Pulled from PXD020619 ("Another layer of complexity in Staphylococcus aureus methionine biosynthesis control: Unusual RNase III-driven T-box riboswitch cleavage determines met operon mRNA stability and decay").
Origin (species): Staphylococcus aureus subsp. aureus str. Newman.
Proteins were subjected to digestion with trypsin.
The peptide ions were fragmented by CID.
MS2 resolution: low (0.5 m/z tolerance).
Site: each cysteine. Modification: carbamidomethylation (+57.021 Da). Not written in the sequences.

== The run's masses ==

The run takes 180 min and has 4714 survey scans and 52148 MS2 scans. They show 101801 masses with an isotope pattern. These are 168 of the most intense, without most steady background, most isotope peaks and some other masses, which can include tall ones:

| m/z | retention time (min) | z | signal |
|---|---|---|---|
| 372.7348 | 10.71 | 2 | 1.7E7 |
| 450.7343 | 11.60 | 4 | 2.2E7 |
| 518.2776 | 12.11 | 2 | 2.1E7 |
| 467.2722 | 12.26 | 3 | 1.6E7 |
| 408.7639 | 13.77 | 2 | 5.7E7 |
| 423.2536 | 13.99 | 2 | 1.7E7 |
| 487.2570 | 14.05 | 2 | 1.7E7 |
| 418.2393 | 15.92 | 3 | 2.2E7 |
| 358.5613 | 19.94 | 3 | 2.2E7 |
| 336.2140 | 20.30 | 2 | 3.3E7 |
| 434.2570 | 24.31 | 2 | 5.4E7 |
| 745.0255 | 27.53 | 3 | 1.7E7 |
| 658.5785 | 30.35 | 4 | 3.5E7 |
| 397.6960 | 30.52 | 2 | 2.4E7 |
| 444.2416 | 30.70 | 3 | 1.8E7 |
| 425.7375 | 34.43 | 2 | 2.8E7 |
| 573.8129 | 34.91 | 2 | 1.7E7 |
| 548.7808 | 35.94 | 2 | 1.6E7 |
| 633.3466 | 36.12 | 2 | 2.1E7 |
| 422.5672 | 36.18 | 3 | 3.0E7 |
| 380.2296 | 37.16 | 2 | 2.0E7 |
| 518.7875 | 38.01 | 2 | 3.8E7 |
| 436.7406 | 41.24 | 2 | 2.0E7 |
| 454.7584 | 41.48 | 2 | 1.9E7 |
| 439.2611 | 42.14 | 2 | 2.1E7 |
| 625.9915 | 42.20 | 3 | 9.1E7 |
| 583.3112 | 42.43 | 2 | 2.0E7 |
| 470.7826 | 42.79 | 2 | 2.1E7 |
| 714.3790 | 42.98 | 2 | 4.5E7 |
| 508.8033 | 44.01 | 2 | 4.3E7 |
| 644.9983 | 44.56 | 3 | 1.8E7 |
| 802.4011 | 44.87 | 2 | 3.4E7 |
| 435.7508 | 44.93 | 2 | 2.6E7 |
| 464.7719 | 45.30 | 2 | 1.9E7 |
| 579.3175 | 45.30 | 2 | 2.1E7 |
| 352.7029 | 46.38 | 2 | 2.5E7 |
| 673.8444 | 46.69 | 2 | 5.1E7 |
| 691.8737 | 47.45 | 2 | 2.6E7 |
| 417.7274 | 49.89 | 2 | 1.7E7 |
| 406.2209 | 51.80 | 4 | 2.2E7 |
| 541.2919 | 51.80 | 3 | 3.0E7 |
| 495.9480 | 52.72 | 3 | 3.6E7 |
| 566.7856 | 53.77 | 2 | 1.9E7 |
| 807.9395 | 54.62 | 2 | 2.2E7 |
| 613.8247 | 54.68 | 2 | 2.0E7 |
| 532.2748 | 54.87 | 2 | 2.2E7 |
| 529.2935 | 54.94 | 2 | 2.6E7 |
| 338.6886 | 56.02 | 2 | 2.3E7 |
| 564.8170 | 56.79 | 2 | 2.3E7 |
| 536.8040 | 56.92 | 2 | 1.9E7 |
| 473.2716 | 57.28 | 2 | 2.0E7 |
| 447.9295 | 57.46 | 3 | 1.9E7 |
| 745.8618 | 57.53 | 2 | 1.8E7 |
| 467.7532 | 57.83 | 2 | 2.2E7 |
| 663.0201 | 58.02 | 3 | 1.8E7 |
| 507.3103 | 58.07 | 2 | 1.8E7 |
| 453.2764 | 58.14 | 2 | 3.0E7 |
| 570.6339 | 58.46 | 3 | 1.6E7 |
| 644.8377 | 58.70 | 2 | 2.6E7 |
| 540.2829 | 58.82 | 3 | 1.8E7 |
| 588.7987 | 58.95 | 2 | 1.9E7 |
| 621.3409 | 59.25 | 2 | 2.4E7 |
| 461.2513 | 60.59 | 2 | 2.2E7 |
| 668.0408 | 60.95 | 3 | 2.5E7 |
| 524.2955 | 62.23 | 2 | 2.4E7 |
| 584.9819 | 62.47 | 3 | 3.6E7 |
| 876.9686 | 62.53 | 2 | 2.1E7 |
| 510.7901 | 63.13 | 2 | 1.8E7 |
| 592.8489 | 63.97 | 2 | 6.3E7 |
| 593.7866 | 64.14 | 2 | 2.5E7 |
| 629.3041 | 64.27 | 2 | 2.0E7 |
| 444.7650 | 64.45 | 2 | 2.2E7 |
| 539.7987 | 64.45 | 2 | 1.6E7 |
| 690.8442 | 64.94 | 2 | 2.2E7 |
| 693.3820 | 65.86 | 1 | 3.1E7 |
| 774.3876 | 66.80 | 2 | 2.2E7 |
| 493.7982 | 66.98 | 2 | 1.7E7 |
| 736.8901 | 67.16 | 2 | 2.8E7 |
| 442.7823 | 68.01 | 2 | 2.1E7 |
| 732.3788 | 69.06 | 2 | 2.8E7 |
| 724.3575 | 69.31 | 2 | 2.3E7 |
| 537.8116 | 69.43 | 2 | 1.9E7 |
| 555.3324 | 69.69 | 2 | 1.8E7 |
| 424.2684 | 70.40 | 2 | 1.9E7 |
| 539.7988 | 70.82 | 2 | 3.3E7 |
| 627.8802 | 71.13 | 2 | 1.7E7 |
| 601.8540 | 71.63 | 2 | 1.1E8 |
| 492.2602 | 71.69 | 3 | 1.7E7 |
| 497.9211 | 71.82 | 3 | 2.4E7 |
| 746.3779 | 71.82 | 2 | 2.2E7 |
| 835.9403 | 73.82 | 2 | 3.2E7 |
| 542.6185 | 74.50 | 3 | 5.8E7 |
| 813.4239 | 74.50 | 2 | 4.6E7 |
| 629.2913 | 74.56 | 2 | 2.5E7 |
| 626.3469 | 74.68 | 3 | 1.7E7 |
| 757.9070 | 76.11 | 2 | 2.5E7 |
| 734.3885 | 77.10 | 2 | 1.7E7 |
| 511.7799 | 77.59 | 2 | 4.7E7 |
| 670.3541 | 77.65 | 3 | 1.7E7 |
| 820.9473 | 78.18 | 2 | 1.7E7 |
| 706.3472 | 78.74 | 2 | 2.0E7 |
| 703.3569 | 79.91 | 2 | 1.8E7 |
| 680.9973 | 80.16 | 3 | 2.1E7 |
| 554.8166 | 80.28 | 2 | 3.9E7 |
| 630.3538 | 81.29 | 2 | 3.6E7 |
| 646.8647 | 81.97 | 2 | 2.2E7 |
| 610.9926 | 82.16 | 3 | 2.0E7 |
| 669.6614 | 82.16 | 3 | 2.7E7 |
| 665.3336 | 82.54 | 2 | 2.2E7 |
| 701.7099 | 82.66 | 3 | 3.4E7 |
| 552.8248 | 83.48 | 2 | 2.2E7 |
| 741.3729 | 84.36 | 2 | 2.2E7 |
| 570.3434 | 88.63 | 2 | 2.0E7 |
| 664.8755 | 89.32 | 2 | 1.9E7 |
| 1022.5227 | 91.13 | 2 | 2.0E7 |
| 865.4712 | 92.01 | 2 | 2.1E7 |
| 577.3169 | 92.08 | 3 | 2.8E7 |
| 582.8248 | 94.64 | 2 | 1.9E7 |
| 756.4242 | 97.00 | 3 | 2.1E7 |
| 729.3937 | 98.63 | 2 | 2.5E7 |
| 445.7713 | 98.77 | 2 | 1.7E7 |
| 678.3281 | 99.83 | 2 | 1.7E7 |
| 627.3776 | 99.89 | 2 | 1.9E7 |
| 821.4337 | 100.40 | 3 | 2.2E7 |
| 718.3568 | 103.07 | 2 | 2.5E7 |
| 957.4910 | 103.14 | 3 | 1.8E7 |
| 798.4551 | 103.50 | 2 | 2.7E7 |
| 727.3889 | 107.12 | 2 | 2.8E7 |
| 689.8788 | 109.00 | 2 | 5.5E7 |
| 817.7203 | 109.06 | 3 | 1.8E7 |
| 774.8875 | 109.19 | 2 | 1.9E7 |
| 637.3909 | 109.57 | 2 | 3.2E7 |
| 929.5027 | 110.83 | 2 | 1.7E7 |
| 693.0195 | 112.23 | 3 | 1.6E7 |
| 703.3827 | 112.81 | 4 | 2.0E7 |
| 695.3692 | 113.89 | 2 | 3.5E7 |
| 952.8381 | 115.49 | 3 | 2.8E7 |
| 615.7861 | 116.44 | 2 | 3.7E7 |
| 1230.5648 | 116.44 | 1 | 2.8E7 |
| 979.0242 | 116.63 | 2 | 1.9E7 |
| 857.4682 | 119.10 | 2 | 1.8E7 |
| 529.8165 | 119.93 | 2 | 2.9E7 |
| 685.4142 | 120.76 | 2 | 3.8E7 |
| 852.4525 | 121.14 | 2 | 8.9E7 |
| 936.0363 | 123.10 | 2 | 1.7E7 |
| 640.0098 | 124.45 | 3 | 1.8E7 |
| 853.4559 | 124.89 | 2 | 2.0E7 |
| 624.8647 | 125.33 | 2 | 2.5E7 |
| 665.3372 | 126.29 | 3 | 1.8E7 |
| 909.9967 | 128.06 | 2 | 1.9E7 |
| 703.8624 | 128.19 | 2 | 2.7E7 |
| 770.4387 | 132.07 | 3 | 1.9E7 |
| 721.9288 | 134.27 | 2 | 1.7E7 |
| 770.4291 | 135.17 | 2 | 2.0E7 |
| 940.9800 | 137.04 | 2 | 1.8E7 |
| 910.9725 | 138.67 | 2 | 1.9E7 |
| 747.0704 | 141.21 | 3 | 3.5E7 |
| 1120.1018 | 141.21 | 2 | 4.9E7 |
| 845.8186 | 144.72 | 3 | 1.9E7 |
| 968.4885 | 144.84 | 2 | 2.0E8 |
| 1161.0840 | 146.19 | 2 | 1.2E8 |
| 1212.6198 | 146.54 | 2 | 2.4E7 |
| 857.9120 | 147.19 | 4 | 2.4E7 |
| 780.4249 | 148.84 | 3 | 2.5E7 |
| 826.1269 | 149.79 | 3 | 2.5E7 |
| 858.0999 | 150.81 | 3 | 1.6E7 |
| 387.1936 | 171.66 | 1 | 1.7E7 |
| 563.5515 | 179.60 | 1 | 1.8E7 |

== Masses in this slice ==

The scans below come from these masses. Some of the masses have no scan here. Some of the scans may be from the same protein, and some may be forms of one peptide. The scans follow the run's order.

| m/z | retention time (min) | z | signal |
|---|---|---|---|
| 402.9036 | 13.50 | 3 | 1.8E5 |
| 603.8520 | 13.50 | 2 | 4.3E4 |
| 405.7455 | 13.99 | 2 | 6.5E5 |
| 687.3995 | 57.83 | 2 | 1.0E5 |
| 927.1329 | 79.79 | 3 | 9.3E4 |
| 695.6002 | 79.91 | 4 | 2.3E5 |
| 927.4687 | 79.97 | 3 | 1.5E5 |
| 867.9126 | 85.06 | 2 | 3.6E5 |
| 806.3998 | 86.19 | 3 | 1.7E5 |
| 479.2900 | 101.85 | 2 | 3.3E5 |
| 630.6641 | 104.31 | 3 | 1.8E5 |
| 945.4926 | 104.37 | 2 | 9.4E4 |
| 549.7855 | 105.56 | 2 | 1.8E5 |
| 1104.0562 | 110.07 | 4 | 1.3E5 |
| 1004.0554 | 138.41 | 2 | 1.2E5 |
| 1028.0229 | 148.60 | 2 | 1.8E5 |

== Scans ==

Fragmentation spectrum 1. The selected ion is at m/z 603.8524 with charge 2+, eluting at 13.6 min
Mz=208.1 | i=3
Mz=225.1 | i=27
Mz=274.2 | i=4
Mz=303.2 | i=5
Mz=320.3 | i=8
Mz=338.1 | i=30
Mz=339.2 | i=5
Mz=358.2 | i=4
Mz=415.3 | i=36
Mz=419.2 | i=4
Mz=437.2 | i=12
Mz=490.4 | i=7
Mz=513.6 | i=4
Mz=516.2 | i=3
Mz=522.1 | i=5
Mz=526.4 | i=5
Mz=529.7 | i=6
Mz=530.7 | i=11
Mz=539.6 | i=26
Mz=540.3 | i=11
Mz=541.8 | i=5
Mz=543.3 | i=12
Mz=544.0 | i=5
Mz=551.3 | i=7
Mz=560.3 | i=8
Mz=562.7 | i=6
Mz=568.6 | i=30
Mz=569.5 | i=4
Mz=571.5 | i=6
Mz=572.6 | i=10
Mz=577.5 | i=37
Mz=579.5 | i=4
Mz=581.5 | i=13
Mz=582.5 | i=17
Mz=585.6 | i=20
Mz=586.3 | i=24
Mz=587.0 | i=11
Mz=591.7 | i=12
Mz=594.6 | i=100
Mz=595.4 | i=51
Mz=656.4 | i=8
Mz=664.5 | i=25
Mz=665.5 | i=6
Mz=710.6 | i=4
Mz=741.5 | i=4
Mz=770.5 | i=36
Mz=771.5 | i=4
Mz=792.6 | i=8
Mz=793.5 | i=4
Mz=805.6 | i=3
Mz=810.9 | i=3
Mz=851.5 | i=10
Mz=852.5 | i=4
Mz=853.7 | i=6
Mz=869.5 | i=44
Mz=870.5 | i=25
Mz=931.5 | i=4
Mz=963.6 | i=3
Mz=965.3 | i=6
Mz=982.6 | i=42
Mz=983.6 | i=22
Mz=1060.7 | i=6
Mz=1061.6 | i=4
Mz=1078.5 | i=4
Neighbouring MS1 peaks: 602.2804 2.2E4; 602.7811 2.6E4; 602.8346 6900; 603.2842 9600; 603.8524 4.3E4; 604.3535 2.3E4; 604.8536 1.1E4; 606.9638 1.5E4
Possible sequences: {"SHLVNIKGPNK": "99%"}
Protein: TelA-like protein SAV1406 (SAV1406, P60107)
Fragment annotation:
ion	m/z
y3	358.2
y4	415.3
y5	543.3
y6	656.4
y7	770.5
y8	869.5
y9	982.6
y10 2+	560.3
b2	225.1
b3	338.1
b4	437.2
b5	551.3
b6	664.5
b7	792.6
b10	1060.7
b10 2+	530.7
y5-NH3	526.4
b3-H2O	320.3
b4-H2O	419.2
parent-H2O 2+	594.6
b6 M+1	665.5
y7 M+1	771.5
b7 M+1	793.5
y8 M+1	870.5
y9 M+1	983.6
b10 M+1	1061.6

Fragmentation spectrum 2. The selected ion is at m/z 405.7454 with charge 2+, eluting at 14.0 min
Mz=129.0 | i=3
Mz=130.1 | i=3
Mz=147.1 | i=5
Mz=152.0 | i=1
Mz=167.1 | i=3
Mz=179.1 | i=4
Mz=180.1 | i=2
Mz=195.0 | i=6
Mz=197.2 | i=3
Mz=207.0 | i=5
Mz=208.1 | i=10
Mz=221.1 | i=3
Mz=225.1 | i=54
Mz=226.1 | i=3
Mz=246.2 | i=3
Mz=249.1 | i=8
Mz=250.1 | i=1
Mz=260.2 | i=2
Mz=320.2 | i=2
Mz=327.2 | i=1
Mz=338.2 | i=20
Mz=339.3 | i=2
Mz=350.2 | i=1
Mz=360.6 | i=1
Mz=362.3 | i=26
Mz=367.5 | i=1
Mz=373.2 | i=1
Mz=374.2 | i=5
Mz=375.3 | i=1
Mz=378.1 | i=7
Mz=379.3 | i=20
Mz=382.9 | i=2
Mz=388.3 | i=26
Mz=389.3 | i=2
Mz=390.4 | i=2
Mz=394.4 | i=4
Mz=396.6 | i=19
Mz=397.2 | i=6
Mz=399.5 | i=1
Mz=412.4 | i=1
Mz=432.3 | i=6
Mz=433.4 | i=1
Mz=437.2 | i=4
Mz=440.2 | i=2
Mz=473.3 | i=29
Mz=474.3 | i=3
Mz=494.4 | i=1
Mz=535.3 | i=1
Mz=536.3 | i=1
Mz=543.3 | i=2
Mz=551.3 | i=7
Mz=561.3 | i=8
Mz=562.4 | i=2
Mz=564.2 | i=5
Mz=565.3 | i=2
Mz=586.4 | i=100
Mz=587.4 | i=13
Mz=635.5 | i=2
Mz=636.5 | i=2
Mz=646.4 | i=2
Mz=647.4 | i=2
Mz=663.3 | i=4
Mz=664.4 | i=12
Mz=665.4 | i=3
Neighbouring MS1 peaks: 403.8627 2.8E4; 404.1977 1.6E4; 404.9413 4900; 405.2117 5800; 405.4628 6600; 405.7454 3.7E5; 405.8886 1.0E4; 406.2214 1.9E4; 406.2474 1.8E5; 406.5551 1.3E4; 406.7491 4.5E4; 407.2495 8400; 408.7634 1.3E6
Against scan 1, this peptide measures about 396.21 Da lighter. Recurring here: that scan's b2, b3, b4, b5 and b6. Shifted by that mass, divided by the ion's charge: that scan's y5 to 147.1 (y1 here), y7 to 374.2 (y3 here), y8 to 473.3 (y4 here), y9 to 586.4 (y5 here), y10 2+ to 362.3 (y6 2+ here).
Possible sequences: {"SHLVNIK": "99%"}
Protein: TelA-like protein SAV1406 (SAV1406, P60107)
Fragment annotation:
ion	m/z
y1	147.1
y3	374.2
y4	473.3
y5	586.4
y6 2+	362.3
b2	225.1
b3	338.2
b4	437.2
b5	551.3
b6	664.4
y1-H2O	129.0
b2-H2O	207.0
b2-NH3	208.1
b6-H2O	646.4
a2	197.2
parent-H2O 2+	396.6
y3 M+1	375.3
y4 M+1	474.3
y5 M+1	587.4
b6 M+1	665.4

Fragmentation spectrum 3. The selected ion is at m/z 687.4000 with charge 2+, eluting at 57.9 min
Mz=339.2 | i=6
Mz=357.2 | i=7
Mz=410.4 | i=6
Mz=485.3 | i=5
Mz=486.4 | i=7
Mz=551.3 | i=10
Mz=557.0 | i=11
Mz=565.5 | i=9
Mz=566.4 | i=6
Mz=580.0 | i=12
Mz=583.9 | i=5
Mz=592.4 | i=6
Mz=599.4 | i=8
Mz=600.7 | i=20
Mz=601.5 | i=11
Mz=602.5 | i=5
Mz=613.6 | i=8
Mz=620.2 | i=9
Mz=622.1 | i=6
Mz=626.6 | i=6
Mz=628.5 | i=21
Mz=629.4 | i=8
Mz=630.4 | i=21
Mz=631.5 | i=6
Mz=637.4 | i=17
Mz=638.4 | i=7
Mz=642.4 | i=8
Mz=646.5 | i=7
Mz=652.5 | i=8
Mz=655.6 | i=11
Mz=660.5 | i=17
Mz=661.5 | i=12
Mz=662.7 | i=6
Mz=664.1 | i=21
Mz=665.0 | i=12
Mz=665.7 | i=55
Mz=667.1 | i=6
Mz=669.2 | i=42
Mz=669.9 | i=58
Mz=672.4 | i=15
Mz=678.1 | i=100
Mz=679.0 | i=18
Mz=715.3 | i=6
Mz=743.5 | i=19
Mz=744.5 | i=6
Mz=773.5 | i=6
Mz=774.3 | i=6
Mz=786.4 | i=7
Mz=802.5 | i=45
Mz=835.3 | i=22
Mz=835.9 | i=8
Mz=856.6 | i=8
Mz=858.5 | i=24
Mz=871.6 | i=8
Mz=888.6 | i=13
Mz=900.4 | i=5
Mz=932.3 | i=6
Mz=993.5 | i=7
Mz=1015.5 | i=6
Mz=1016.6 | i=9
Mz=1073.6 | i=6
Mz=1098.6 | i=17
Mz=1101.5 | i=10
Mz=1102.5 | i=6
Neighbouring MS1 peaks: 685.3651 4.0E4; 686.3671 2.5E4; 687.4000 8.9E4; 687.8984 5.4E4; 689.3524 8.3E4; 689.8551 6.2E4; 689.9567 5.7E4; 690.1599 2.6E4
Possible sequences: {"FKNQILLVDGAR": "99%"}
Protein: Spermidine/putrescine ABC transporter, binding protein (NWMN_0968, A0A0H3K802)
Fragment annotation:
ion	m/z
y6	630.4
y7	743.5
y8	856.6
y10	1098.6
b11 2+	600.7
parent-H2O 2+	678.1

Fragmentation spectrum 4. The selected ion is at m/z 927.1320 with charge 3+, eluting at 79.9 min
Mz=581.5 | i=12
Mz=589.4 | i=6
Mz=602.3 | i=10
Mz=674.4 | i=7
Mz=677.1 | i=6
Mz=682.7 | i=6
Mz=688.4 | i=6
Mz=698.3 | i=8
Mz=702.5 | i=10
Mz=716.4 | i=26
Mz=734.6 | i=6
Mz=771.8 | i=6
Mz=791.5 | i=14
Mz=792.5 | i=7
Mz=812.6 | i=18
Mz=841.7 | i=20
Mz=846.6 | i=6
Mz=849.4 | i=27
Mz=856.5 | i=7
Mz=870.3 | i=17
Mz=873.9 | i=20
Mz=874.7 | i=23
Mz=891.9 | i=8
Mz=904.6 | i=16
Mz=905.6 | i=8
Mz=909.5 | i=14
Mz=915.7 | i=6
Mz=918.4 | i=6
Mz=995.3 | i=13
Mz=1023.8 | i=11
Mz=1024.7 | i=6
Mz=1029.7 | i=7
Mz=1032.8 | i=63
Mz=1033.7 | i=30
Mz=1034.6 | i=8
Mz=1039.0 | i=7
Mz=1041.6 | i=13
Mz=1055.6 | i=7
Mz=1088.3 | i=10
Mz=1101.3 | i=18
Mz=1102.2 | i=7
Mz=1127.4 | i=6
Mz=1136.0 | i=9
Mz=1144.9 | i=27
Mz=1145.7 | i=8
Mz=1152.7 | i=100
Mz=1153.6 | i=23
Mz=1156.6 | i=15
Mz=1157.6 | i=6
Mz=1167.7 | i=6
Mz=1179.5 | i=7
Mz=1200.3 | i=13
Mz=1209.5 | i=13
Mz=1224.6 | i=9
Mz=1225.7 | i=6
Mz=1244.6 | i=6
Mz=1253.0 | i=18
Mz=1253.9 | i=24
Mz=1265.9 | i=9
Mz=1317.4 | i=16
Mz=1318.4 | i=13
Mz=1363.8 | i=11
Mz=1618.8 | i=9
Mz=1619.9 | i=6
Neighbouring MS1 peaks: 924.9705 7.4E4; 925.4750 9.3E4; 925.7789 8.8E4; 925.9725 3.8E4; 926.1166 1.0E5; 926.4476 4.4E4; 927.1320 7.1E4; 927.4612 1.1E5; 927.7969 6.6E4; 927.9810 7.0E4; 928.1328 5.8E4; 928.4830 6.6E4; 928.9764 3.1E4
Possible sequences: {"SFKESHPLDDFISDKELSNTTIQK": "99%"}
Protein: TelA-like protein SAV1406 (SAV1406, P60107)
Fragment annotation:
ion	m/z
y7	791.5
y8	904.6
y9	1033.7
y10 2+	581.5
y12	1363.8
y12 2+	682.7
y14 2+	812.6
y15 2+	870.3
y18 2+	1032.8
y19 2+	1101.3
y19 3+	734.6
y20 2+	1144.9
y21 2+	1209.5
y22 3+	849.4
b6	716.4
b9	1041.6
b10	1156.6
b14	1618.8
b17 2+	995.3
b23 2+	1317.4
y21-H2O 2+	1200.3
b6-H2O	698.3
b8-NH3	909.5
b18-H2O 2+	1029.7
a6	688.4
y7 M+1	792.5
y8 M+1	905.6
y9 M+1	1034.6
b10 M+1	1157.6
b14 M+1	1619.9

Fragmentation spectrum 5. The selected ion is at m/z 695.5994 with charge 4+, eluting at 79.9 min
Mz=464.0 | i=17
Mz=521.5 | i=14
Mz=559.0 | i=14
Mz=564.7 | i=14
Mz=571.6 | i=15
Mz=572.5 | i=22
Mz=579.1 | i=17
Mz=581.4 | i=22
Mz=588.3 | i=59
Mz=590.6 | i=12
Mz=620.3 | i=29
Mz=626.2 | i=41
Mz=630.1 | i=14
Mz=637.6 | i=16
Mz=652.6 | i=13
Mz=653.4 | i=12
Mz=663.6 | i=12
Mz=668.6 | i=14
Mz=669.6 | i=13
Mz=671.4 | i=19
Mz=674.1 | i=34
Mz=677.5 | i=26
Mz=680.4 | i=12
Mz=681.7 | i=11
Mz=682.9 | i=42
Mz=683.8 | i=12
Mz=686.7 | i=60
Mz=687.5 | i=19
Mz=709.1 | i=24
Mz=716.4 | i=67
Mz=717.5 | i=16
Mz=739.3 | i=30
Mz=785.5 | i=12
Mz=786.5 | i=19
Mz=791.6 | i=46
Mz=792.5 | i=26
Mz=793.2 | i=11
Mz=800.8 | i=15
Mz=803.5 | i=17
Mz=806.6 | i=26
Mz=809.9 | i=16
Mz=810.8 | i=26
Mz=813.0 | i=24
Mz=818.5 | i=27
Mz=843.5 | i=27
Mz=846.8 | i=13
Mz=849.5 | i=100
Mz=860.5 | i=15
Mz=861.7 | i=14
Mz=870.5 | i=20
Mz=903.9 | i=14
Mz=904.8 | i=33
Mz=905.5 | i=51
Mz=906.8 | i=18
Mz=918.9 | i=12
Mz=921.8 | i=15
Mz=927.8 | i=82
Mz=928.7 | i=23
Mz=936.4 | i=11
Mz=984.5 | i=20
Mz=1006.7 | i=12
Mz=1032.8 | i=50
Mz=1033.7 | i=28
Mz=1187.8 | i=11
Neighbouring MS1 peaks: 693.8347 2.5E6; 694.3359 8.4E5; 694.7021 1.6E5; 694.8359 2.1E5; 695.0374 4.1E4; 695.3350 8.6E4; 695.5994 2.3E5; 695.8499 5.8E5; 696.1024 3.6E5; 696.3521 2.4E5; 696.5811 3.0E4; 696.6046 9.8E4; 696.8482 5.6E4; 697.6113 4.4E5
Same neutral mass as scan 4, at another charge and at about the same time. The peaks in common include scan 4's b6, y7, y8, y12 2+, y18 2+ and y22 3+.
Possible sequences: {"SFKESHPLDDFISDKELSNTTIQK": "99%"}
Protein: TelA-like protein SAV1406 (SAV1406, P60107)
Fragment annotation:
ion	m/z
y5	590.6
y7	791.6
y8	904.8
y12 2+	682.9
y13 2+	739.3
y16 2+	927.8
y18 2+	1032.8
y22 3+	849.5
b6	716.4
b8 2+	464.0
b9 2+	521.5
b11 2+	652.6
b12 2+	709.1
b14 2+	809.9
b16 3+	626.2
b6 M+1	717.5
y7 M+1	792.5

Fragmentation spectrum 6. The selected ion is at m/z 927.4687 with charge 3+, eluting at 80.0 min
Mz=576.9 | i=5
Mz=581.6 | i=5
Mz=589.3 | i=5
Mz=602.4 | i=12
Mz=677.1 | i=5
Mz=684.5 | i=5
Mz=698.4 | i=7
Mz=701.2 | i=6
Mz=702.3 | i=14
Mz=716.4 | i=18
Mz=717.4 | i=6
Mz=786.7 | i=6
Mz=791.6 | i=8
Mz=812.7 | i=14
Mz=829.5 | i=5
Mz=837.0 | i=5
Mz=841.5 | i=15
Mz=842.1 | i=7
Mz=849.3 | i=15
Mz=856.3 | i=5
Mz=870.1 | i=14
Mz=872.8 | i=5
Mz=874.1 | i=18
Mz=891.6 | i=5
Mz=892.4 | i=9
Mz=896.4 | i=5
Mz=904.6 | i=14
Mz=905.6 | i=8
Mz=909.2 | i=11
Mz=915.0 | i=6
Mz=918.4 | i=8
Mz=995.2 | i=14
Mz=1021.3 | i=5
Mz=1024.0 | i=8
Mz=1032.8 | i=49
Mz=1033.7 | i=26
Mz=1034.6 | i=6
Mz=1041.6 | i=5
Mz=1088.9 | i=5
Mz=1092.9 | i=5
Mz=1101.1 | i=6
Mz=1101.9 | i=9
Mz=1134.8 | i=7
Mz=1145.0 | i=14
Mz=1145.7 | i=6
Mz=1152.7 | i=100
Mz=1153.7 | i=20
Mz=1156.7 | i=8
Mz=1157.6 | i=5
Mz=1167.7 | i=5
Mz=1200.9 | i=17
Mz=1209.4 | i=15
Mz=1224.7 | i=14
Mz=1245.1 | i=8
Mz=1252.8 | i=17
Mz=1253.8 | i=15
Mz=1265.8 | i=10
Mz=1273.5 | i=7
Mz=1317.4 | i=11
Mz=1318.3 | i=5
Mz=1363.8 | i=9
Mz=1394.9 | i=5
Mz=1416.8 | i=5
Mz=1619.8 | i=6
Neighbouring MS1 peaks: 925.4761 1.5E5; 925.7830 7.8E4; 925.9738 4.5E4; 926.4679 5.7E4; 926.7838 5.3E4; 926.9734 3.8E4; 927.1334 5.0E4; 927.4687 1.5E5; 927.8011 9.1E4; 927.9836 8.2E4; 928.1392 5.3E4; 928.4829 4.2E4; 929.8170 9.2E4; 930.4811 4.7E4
Possible sequences: {"SFKESHPLDDFISDKELSNTTIQK via the M+1 peak": "99%"}
Protein: TelA-like protein SAV1406 (SAV1406, P60107)
Fragment annotation:
ion	m/z
y7	791.6
y8	904.6
y10 2+	581.6
y12	1363.8
y14 2+	812.7
y15 2+	870.1
y18 2+	1032.8
y19 2+	1101.1
y20 2+	1145.0
y21 2+	1209.4
y22 2+	1273.5
y22 3+	849.3
b6	716.4
b9	1041.6
b10	1156.7
b12	1416.8
b15 2+	874.1
b17 2+	995.2
b23 2+	1317.4
b6-H2O	698.4
b6 M+1	717.4
y8 M+1	905.6
b10 M+1	1157.6

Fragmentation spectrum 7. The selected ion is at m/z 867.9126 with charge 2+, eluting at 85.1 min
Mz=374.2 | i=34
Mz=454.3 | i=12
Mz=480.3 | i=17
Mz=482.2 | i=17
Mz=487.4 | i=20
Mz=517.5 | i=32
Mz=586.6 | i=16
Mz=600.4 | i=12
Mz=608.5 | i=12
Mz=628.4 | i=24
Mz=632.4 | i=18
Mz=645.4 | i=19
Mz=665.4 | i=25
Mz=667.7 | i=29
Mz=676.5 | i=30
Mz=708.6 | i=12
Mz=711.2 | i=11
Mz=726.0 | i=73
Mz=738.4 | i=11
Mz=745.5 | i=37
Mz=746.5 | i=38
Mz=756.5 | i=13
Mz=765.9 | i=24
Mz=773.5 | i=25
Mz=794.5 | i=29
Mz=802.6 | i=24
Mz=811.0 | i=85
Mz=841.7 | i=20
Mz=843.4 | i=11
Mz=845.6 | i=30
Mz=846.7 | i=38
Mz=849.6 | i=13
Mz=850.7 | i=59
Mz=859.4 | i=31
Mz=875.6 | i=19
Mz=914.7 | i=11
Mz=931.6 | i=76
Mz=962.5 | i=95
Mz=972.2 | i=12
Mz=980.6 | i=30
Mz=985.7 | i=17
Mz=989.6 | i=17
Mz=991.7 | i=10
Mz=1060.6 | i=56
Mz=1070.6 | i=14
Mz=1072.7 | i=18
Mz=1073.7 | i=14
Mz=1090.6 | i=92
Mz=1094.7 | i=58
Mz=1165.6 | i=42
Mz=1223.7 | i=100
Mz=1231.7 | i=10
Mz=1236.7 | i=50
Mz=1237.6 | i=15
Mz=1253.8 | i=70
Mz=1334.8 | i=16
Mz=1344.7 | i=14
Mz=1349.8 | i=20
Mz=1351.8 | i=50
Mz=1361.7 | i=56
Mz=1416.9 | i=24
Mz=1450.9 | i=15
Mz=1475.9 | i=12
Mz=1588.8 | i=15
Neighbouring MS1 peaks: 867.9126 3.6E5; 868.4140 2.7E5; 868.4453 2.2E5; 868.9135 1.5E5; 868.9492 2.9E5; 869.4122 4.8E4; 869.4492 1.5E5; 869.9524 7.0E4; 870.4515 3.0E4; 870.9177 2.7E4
Possible sequences: {"GFNYYQSECVINLK": "99%"}
Protein: Uncharacterized protein (NWMN_1289, A0A0H3K8G8)
Fragment annotation:
ion	m/z
y3	374.2
y4	487.4
y5	586.6
y6	746.5
y7	875.6
y8	962.5
y9	1090.6
y10	1253.8
y12 2+	765.9
b4	482.2
b5	645.4
b6	773.5
b11	1361.7
b13	1588.8
y10-NH3	1236.7
b5-NH3	628.4
b6-NH3	756.5
b7-NH3	843.4
b11-NH3	1344.7
a4	454.3
y10-NH3 M+1	1237.6

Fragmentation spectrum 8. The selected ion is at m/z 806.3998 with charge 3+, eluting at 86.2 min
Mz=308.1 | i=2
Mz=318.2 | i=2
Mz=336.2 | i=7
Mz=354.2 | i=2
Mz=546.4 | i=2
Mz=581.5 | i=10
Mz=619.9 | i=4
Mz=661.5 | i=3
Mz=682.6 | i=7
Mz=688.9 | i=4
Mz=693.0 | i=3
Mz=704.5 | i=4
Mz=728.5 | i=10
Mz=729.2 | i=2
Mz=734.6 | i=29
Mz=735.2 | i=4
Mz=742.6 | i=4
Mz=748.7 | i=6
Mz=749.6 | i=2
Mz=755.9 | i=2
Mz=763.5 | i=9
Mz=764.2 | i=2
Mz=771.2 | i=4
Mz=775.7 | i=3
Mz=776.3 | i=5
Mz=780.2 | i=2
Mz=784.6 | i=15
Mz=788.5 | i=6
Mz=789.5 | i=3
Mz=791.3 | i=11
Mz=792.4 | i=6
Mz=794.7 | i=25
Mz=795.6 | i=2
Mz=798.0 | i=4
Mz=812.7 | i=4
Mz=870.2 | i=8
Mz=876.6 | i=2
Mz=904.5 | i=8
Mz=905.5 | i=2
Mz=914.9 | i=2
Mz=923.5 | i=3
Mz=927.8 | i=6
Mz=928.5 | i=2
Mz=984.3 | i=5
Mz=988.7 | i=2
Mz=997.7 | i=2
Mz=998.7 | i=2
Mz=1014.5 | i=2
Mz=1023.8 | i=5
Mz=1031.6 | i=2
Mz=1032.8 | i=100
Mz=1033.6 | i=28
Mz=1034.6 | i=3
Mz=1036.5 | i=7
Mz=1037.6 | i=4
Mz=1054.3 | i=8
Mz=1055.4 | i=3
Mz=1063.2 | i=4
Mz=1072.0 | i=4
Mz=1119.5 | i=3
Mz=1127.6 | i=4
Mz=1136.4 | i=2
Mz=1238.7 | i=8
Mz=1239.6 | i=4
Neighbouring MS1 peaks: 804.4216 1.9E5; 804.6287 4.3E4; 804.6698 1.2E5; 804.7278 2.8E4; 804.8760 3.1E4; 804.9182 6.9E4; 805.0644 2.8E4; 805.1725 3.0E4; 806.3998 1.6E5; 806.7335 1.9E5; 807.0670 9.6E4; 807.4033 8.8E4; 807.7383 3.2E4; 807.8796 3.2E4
Relative to scan 5, the neutral mass is about 362.19 Da lighter. Shared peaks include that scan's y7, y8 and y18 2+. Moved by the same mass: that scan's b6 to 354.2 (b3 here).
Possible sequences: {"ESHPLDDFISDKELSNTTIQK": "99%"}
Protein: TelA-like protein SAV1406 (SAV1406, P60107)
Fragment annotation:
ion	m/z
y6	704.5
y7	791.3
y8	904.5
y10 2+	581.5
y14 2+	812.7
y15 2+	870.2
y18 2+	1032.8
y19 3+	734.6
y20 3+	763.5
b3	354.2
b9	1054.3
b12 2+	693.0
b19 2+	1072.0
y19-H2O 3+	728.5
b3-H2O	336.2
b7-H2O	776.3
b8-H2O	923.5
b9-H2O	1036.5
y7 M+1	792.4
y8 M+1	905.5
b9-H2O M+1	1037.6
b9 M+1	1055.4

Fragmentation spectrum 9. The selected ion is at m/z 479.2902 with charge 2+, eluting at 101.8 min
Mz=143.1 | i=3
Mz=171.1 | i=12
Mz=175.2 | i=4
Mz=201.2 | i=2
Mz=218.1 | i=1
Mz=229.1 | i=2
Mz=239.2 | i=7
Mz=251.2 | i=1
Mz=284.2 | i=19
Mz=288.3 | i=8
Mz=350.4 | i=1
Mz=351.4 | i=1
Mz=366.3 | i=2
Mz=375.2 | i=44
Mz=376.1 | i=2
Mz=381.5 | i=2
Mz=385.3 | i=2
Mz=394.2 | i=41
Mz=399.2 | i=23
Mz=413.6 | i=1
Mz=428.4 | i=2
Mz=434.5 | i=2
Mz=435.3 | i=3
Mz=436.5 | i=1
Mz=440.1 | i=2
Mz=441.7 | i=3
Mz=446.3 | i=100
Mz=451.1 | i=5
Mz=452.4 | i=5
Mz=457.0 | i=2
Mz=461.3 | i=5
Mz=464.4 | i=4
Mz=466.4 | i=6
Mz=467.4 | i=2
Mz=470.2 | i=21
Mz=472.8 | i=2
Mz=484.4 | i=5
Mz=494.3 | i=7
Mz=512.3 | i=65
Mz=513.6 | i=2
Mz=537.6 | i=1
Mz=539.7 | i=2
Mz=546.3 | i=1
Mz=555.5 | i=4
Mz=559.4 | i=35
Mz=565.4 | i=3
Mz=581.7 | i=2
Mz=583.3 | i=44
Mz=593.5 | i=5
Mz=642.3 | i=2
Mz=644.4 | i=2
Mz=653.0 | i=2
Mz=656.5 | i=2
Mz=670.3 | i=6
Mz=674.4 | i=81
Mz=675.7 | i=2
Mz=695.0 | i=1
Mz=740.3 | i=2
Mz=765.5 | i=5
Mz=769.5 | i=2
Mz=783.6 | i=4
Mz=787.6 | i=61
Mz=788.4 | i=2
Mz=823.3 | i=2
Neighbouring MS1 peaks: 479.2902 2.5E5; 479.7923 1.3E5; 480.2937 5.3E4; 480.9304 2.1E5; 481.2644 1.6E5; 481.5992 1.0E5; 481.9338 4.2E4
Possible sequences: {"GLLDIASIR": "99%"}
Protein: Uncharacterized protein (NWMN_1289, A0A0H3K8G8)
Fragment annotation:
ion	m/z
y1	175.2
y2	288.3
y3	375.2
y4	446.3
y5	559.4
y6	674.4
y7	787.6
y7 2+	394.2
b2	171.1
b3	284.2
b4	399.2
b5	512.3
b6	583.3
b7	670.3
b8	783.6
y7-H2O	769.5
b5-H2O	494.3
b6-H2O	565.4
b8-H2O	765.5
a2	143.1
a5	484.4
parent-H2O 2+	470.2
y3 M+1	376.1
y7 M+1	788.4

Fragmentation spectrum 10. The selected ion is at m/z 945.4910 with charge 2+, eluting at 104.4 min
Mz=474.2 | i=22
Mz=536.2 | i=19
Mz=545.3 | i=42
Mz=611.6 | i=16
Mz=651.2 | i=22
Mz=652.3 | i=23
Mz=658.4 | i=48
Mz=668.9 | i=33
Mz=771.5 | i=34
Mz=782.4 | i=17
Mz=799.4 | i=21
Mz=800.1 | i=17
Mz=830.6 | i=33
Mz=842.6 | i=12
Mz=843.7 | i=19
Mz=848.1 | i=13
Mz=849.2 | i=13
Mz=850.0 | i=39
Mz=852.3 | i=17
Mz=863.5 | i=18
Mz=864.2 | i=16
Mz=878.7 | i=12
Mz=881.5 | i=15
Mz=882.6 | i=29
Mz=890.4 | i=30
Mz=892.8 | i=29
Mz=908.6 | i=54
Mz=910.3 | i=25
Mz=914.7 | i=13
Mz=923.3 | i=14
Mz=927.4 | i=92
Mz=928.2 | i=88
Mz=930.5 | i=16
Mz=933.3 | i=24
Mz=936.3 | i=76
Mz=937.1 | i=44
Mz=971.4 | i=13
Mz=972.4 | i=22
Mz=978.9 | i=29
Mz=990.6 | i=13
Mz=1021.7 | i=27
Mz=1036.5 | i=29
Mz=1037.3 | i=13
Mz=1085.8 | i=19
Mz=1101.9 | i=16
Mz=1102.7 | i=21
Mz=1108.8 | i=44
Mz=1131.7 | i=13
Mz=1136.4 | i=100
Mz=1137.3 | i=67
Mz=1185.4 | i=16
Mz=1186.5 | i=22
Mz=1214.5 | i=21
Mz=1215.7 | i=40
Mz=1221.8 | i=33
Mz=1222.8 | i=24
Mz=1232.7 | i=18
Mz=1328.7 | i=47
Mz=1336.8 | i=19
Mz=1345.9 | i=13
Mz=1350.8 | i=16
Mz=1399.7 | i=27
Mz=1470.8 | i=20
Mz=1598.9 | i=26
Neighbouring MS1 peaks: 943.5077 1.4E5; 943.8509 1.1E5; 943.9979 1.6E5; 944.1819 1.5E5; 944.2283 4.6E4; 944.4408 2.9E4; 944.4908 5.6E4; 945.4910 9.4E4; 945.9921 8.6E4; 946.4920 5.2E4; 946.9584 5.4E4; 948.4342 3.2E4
Possible sequences: {"QYFDDLSLHIIAAQQK": "99%"}
Protein: TelA-like protein SAV1406 (SAV1406, P60107)
Fragment annotation:
ion	m/z
y4	474.2
y5	545.3
y6	658.4
y7	771.5
y8	908.6
y9	1021.7
y10	1108.8
y11	1221.8
y11 2+	611.6
y12	1336.8
y12 2+	668.9
y14	1598.9
y15 2+	881.5
b6	782.4
b10	1232.7
b4-H2O	536.2
b5-NH3	652.3
b7-NH3	852.3
b11-NH3	1328.7
b12-NH3	1399.7
b13-NH3	1470.8
parent-H2O 2+	936.3
y11 M+1	1222.8

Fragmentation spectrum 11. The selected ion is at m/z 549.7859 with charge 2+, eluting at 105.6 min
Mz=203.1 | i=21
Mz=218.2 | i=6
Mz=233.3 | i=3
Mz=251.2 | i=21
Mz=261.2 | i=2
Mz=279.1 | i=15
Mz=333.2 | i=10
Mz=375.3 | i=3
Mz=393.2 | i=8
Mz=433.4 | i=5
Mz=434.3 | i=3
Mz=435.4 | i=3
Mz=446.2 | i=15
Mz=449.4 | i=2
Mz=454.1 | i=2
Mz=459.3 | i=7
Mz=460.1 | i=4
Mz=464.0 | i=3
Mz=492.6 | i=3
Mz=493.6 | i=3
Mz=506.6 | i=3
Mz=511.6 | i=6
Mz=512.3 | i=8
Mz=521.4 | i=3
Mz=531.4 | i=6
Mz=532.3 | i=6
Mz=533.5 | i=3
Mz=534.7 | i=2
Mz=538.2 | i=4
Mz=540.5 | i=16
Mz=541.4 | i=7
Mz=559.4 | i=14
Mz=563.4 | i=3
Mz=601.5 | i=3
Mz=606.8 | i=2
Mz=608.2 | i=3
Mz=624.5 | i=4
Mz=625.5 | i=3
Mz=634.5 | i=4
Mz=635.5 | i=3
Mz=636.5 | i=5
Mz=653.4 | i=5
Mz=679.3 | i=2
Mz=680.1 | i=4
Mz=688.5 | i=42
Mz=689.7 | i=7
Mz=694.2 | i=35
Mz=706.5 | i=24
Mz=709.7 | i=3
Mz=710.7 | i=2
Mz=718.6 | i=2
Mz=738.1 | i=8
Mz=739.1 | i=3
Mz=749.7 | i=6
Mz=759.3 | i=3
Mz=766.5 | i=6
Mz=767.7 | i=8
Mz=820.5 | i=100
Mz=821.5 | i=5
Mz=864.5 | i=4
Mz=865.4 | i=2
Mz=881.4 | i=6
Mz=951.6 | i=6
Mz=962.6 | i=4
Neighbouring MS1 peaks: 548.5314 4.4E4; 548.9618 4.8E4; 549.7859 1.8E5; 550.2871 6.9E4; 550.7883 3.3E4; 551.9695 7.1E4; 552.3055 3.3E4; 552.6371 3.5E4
Possible sequences: {"FMNFLLDAK": "99%"}
Protein: Spermidine/putrescine ABC transporter, binding protein (NWMN_0968, A0A0H3K802)
Fragment annotation:
ion	m/z
y2	218.2
y3	333.2
y4	446.2
y5	559.4
y6	706.5
y7	820.5
y8	951.6
b2	279.1
b3	393.2
b5	653.4
b6	766.5
b7	881.4
b2-H2O	261.2
b7-NH3	864.5
a2	251.2
a4	512.3
parent-H2O 2+	540.5
y7 M+1	821.5
b7-NH3 M+1	865.4

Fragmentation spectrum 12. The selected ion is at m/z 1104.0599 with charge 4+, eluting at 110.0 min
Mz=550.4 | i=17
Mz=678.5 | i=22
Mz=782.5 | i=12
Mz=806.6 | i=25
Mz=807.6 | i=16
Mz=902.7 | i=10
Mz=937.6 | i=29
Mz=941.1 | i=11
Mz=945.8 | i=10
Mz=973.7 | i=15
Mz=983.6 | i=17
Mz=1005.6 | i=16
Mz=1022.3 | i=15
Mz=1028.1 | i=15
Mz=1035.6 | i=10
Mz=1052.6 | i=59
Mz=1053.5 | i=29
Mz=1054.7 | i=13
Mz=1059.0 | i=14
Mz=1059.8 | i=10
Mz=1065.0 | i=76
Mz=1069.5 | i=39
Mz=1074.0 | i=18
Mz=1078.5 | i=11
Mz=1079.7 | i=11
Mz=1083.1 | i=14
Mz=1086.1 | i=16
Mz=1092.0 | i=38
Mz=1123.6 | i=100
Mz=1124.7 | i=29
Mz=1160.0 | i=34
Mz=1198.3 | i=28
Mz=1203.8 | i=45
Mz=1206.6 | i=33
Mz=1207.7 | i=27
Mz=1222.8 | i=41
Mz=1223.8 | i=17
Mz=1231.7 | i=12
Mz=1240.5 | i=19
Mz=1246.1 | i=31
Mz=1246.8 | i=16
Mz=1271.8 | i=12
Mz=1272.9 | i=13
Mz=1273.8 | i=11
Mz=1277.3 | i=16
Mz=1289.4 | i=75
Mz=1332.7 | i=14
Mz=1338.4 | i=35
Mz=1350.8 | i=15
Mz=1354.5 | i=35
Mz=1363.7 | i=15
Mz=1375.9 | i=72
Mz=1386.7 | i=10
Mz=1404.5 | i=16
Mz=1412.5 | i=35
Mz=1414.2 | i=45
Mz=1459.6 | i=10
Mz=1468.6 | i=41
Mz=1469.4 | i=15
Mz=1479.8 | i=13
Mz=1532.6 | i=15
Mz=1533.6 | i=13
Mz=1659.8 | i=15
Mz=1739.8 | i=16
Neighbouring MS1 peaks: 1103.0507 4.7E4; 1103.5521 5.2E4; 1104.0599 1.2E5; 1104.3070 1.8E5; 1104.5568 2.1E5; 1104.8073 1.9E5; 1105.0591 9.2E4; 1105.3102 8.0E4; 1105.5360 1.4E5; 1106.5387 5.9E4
Possible sequences: {"KLQLENEKLPQLQQQAQQSTNQMDIQQVADMQQFIDR": "90%"}
Protein: a variant or close relative of TelA-like protein SAV1406 (SAV1406, P60107)
Fragment annotation:
ion	m/z
y4	550.4
y5	678.5
y6	806.6
y7	937.6
y8	1052.6
y9	1123.6
y10	1222.8
y11	1350.8
b8	983.6
b16 2+	945.8
b18 2+	1074.0
b23 2+	1354.5
b25 2+	1468.6
b26 2+	1532.6
b30 3+	1160.0
b32 3+	1246.1
b36 3+	1414.2
y8-NH3	1035.6
b9-NH3	1079.7
b25-H2O 2+	1459.6
b27 3+ or b18-H2O 2+	1065.0
y6 M+1	807.6
y8 M+1	1053.5
y9 M+1	1124.7
y10 M+1	1223.8

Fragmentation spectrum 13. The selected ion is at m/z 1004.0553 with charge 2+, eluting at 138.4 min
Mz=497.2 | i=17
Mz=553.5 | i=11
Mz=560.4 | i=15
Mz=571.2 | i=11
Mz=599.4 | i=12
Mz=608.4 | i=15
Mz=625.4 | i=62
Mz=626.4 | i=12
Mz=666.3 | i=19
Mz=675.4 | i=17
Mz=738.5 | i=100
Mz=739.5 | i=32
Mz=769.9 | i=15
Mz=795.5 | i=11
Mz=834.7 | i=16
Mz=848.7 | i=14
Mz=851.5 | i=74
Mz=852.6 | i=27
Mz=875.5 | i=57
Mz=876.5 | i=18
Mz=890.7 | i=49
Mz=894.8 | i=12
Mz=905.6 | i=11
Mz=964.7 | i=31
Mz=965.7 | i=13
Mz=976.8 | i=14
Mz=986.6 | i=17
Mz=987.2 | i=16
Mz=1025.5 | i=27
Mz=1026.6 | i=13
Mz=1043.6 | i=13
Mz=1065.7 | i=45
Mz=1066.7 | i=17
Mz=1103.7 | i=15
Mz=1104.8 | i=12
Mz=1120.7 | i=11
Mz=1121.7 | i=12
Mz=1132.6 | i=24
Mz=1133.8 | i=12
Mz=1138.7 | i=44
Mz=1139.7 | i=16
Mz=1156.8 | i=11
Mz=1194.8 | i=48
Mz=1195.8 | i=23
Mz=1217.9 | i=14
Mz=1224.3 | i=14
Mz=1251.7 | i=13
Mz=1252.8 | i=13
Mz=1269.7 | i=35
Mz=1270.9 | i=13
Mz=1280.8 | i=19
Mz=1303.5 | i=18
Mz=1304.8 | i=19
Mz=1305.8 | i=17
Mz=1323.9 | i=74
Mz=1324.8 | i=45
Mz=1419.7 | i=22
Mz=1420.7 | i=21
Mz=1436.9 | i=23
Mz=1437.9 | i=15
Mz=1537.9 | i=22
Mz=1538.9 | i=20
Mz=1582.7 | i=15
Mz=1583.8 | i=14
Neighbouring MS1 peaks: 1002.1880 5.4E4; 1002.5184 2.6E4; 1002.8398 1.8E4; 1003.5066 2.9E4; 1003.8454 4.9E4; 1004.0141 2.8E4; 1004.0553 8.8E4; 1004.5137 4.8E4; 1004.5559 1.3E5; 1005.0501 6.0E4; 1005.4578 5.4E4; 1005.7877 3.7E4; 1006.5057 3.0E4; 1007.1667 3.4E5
Possible sequences: {"NIIETIEETLIIQQHGR": "90%"}
Protein: TelA-like protein SAV1406 (SAV1406, P60107)
Fragment annotation:
ion	m/z
y4	497.2
y5	625.4
y6	738.5
y7	851.5
y8	964.7
y9	1065.7
y10	1194.8
y11	1323.9
y12	1436.9
y13	1537.9
y15 2+	890.7
b5	571.2
b9	1043.6
b10	1156.8
b11	1269.7
y5-NH3	608.4
b5-H2O	553.5
b6-H2O	666.3
b7-H2O	795.5
b9-H2O	1025.5
b10-H2O	1138.7
b11-H2O	1251.7
b11-NH3	1252.8
y5 M+1	626.4
y6 M+1	739.5
y7 M+1	852.6
y8 M+1	965.7
y9 M+1	1066.7
y10 M+1	1195.8
y11 M+1	1324.8
y12 M+1	1437.9
y13 M+1	1538.9

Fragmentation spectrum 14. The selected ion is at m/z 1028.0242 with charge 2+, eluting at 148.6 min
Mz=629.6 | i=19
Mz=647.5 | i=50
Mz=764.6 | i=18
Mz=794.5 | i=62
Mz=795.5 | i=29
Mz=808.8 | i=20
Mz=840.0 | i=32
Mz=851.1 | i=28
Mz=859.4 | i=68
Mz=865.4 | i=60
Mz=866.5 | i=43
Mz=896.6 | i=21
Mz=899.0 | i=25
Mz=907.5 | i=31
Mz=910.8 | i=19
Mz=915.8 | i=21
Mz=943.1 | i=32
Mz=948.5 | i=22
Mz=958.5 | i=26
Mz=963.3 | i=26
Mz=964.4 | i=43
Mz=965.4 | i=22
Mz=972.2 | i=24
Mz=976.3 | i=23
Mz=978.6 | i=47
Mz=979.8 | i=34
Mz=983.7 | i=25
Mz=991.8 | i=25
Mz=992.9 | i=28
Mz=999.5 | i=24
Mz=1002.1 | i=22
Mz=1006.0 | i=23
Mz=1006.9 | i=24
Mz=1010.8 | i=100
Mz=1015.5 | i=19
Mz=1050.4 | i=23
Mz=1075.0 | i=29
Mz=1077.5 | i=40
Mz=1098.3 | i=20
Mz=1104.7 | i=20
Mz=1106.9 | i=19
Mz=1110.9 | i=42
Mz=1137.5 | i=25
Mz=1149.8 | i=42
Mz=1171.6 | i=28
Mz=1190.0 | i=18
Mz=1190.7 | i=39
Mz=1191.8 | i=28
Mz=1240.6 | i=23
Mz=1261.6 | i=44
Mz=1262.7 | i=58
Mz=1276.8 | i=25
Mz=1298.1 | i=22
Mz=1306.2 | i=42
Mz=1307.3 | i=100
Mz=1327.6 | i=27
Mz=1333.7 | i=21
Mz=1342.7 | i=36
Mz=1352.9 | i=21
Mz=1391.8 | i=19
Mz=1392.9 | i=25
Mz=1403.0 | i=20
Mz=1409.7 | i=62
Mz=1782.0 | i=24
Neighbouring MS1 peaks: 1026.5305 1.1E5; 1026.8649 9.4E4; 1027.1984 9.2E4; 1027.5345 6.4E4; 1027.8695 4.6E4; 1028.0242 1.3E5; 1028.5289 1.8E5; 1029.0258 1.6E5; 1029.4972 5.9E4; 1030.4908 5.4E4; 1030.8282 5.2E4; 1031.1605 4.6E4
Possible sequences: {"(-17.03)-QINPLDNEGLLAFGSDLQK": "99%"}
Protein: TelA-like protein SAV1406 (SAV1406, P60107)
Fragment annotation:
ion	m/z
y6	647.5
y7	794.5
y8	865.4
y9	978.6
y13	1391.8
y16 2+	859.4
b8	907.5
b9	964.4
b10	1077.5
b11	1190.7
b12	1261.6
y7 M+1	795.5
y8 M+1	866.5
b9 M+1	965.4
b11 M+1	1191.8

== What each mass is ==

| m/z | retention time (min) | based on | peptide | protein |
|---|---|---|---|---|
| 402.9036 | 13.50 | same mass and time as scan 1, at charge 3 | SHLVNIKGPNK | SAV1406 |
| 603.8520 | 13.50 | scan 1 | SHLVNIKGPNK | SAV1406 |
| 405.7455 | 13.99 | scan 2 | SHLVNIK | SAV1406 |
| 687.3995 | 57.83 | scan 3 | FKNQILLVDGAR | Spermidine/putrescine ABC transporter, binding protein (A0A0H3K802) |
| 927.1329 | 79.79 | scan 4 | SFKESHPLDDFISDKELSNTTIQK | SAV1406 |
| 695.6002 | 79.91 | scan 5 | SFKESHPLDDFISDKELSNTTIQK | SAV1406 |
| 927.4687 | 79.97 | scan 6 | SFKESHPLDDFISDKELSNTTIQK via the M+1 peak | SAV1406 |
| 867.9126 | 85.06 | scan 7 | GFNYYQSECVINLK | Uncharacterized protein (A0A0H3K8G8) |
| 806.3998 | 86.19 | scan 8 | ESHPLDDFISDKELSNTTIQK | SAV1406 |
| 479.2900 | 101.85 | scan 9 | GLLDIASIR | Uncharacterized protein (A0A0H3K8G8) |
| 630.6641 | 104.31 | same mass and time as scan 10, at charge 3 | QYFDDLSLHIIAAQQK | SAV1406 |
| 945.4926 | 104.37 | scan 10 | QYFDDLSLHIIAAQQK | SAV1406 |
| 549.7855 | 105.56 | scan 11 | FMNFLLDAK | Spermidine/putrescine ABC transporter, binding protein (A0A0H3K802) |
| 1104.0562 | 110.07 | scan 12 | KLQLENEKLPQLQQQAQQSTNQMDIQQVADMQQFIDR | a variant or close relative of SAV1406 |
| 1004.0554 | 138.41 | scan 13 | NIIETIEETLIIQQHGR | SAV1406 |
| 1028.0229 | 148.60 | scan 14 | (-17.03)-QINPLDNEGLLAFGSDLQK | SAV1406 |

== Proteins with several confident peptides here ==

- Scans 1, 2, 4, 5, 6, 8, 10, 12, 13 and 14: 8 peptides of TelA-like protein SAV1406 (SAV1406, P60107) or of its close relatives.
- Scans 3 and 11: 2 peptides of Spermidine/putrescine ABC transporter, binding protein (NWMN_0968, A0A0H3K802). These scans cover residues 166-177 and 281-289 of its 357 residues.
- Scans 7 and 9: 2 peptides of Uncharacterized protein (NWMN_1289, A0A0H3K8G8). These scans cover residues 2-10 and 15-28 of its 157 residues.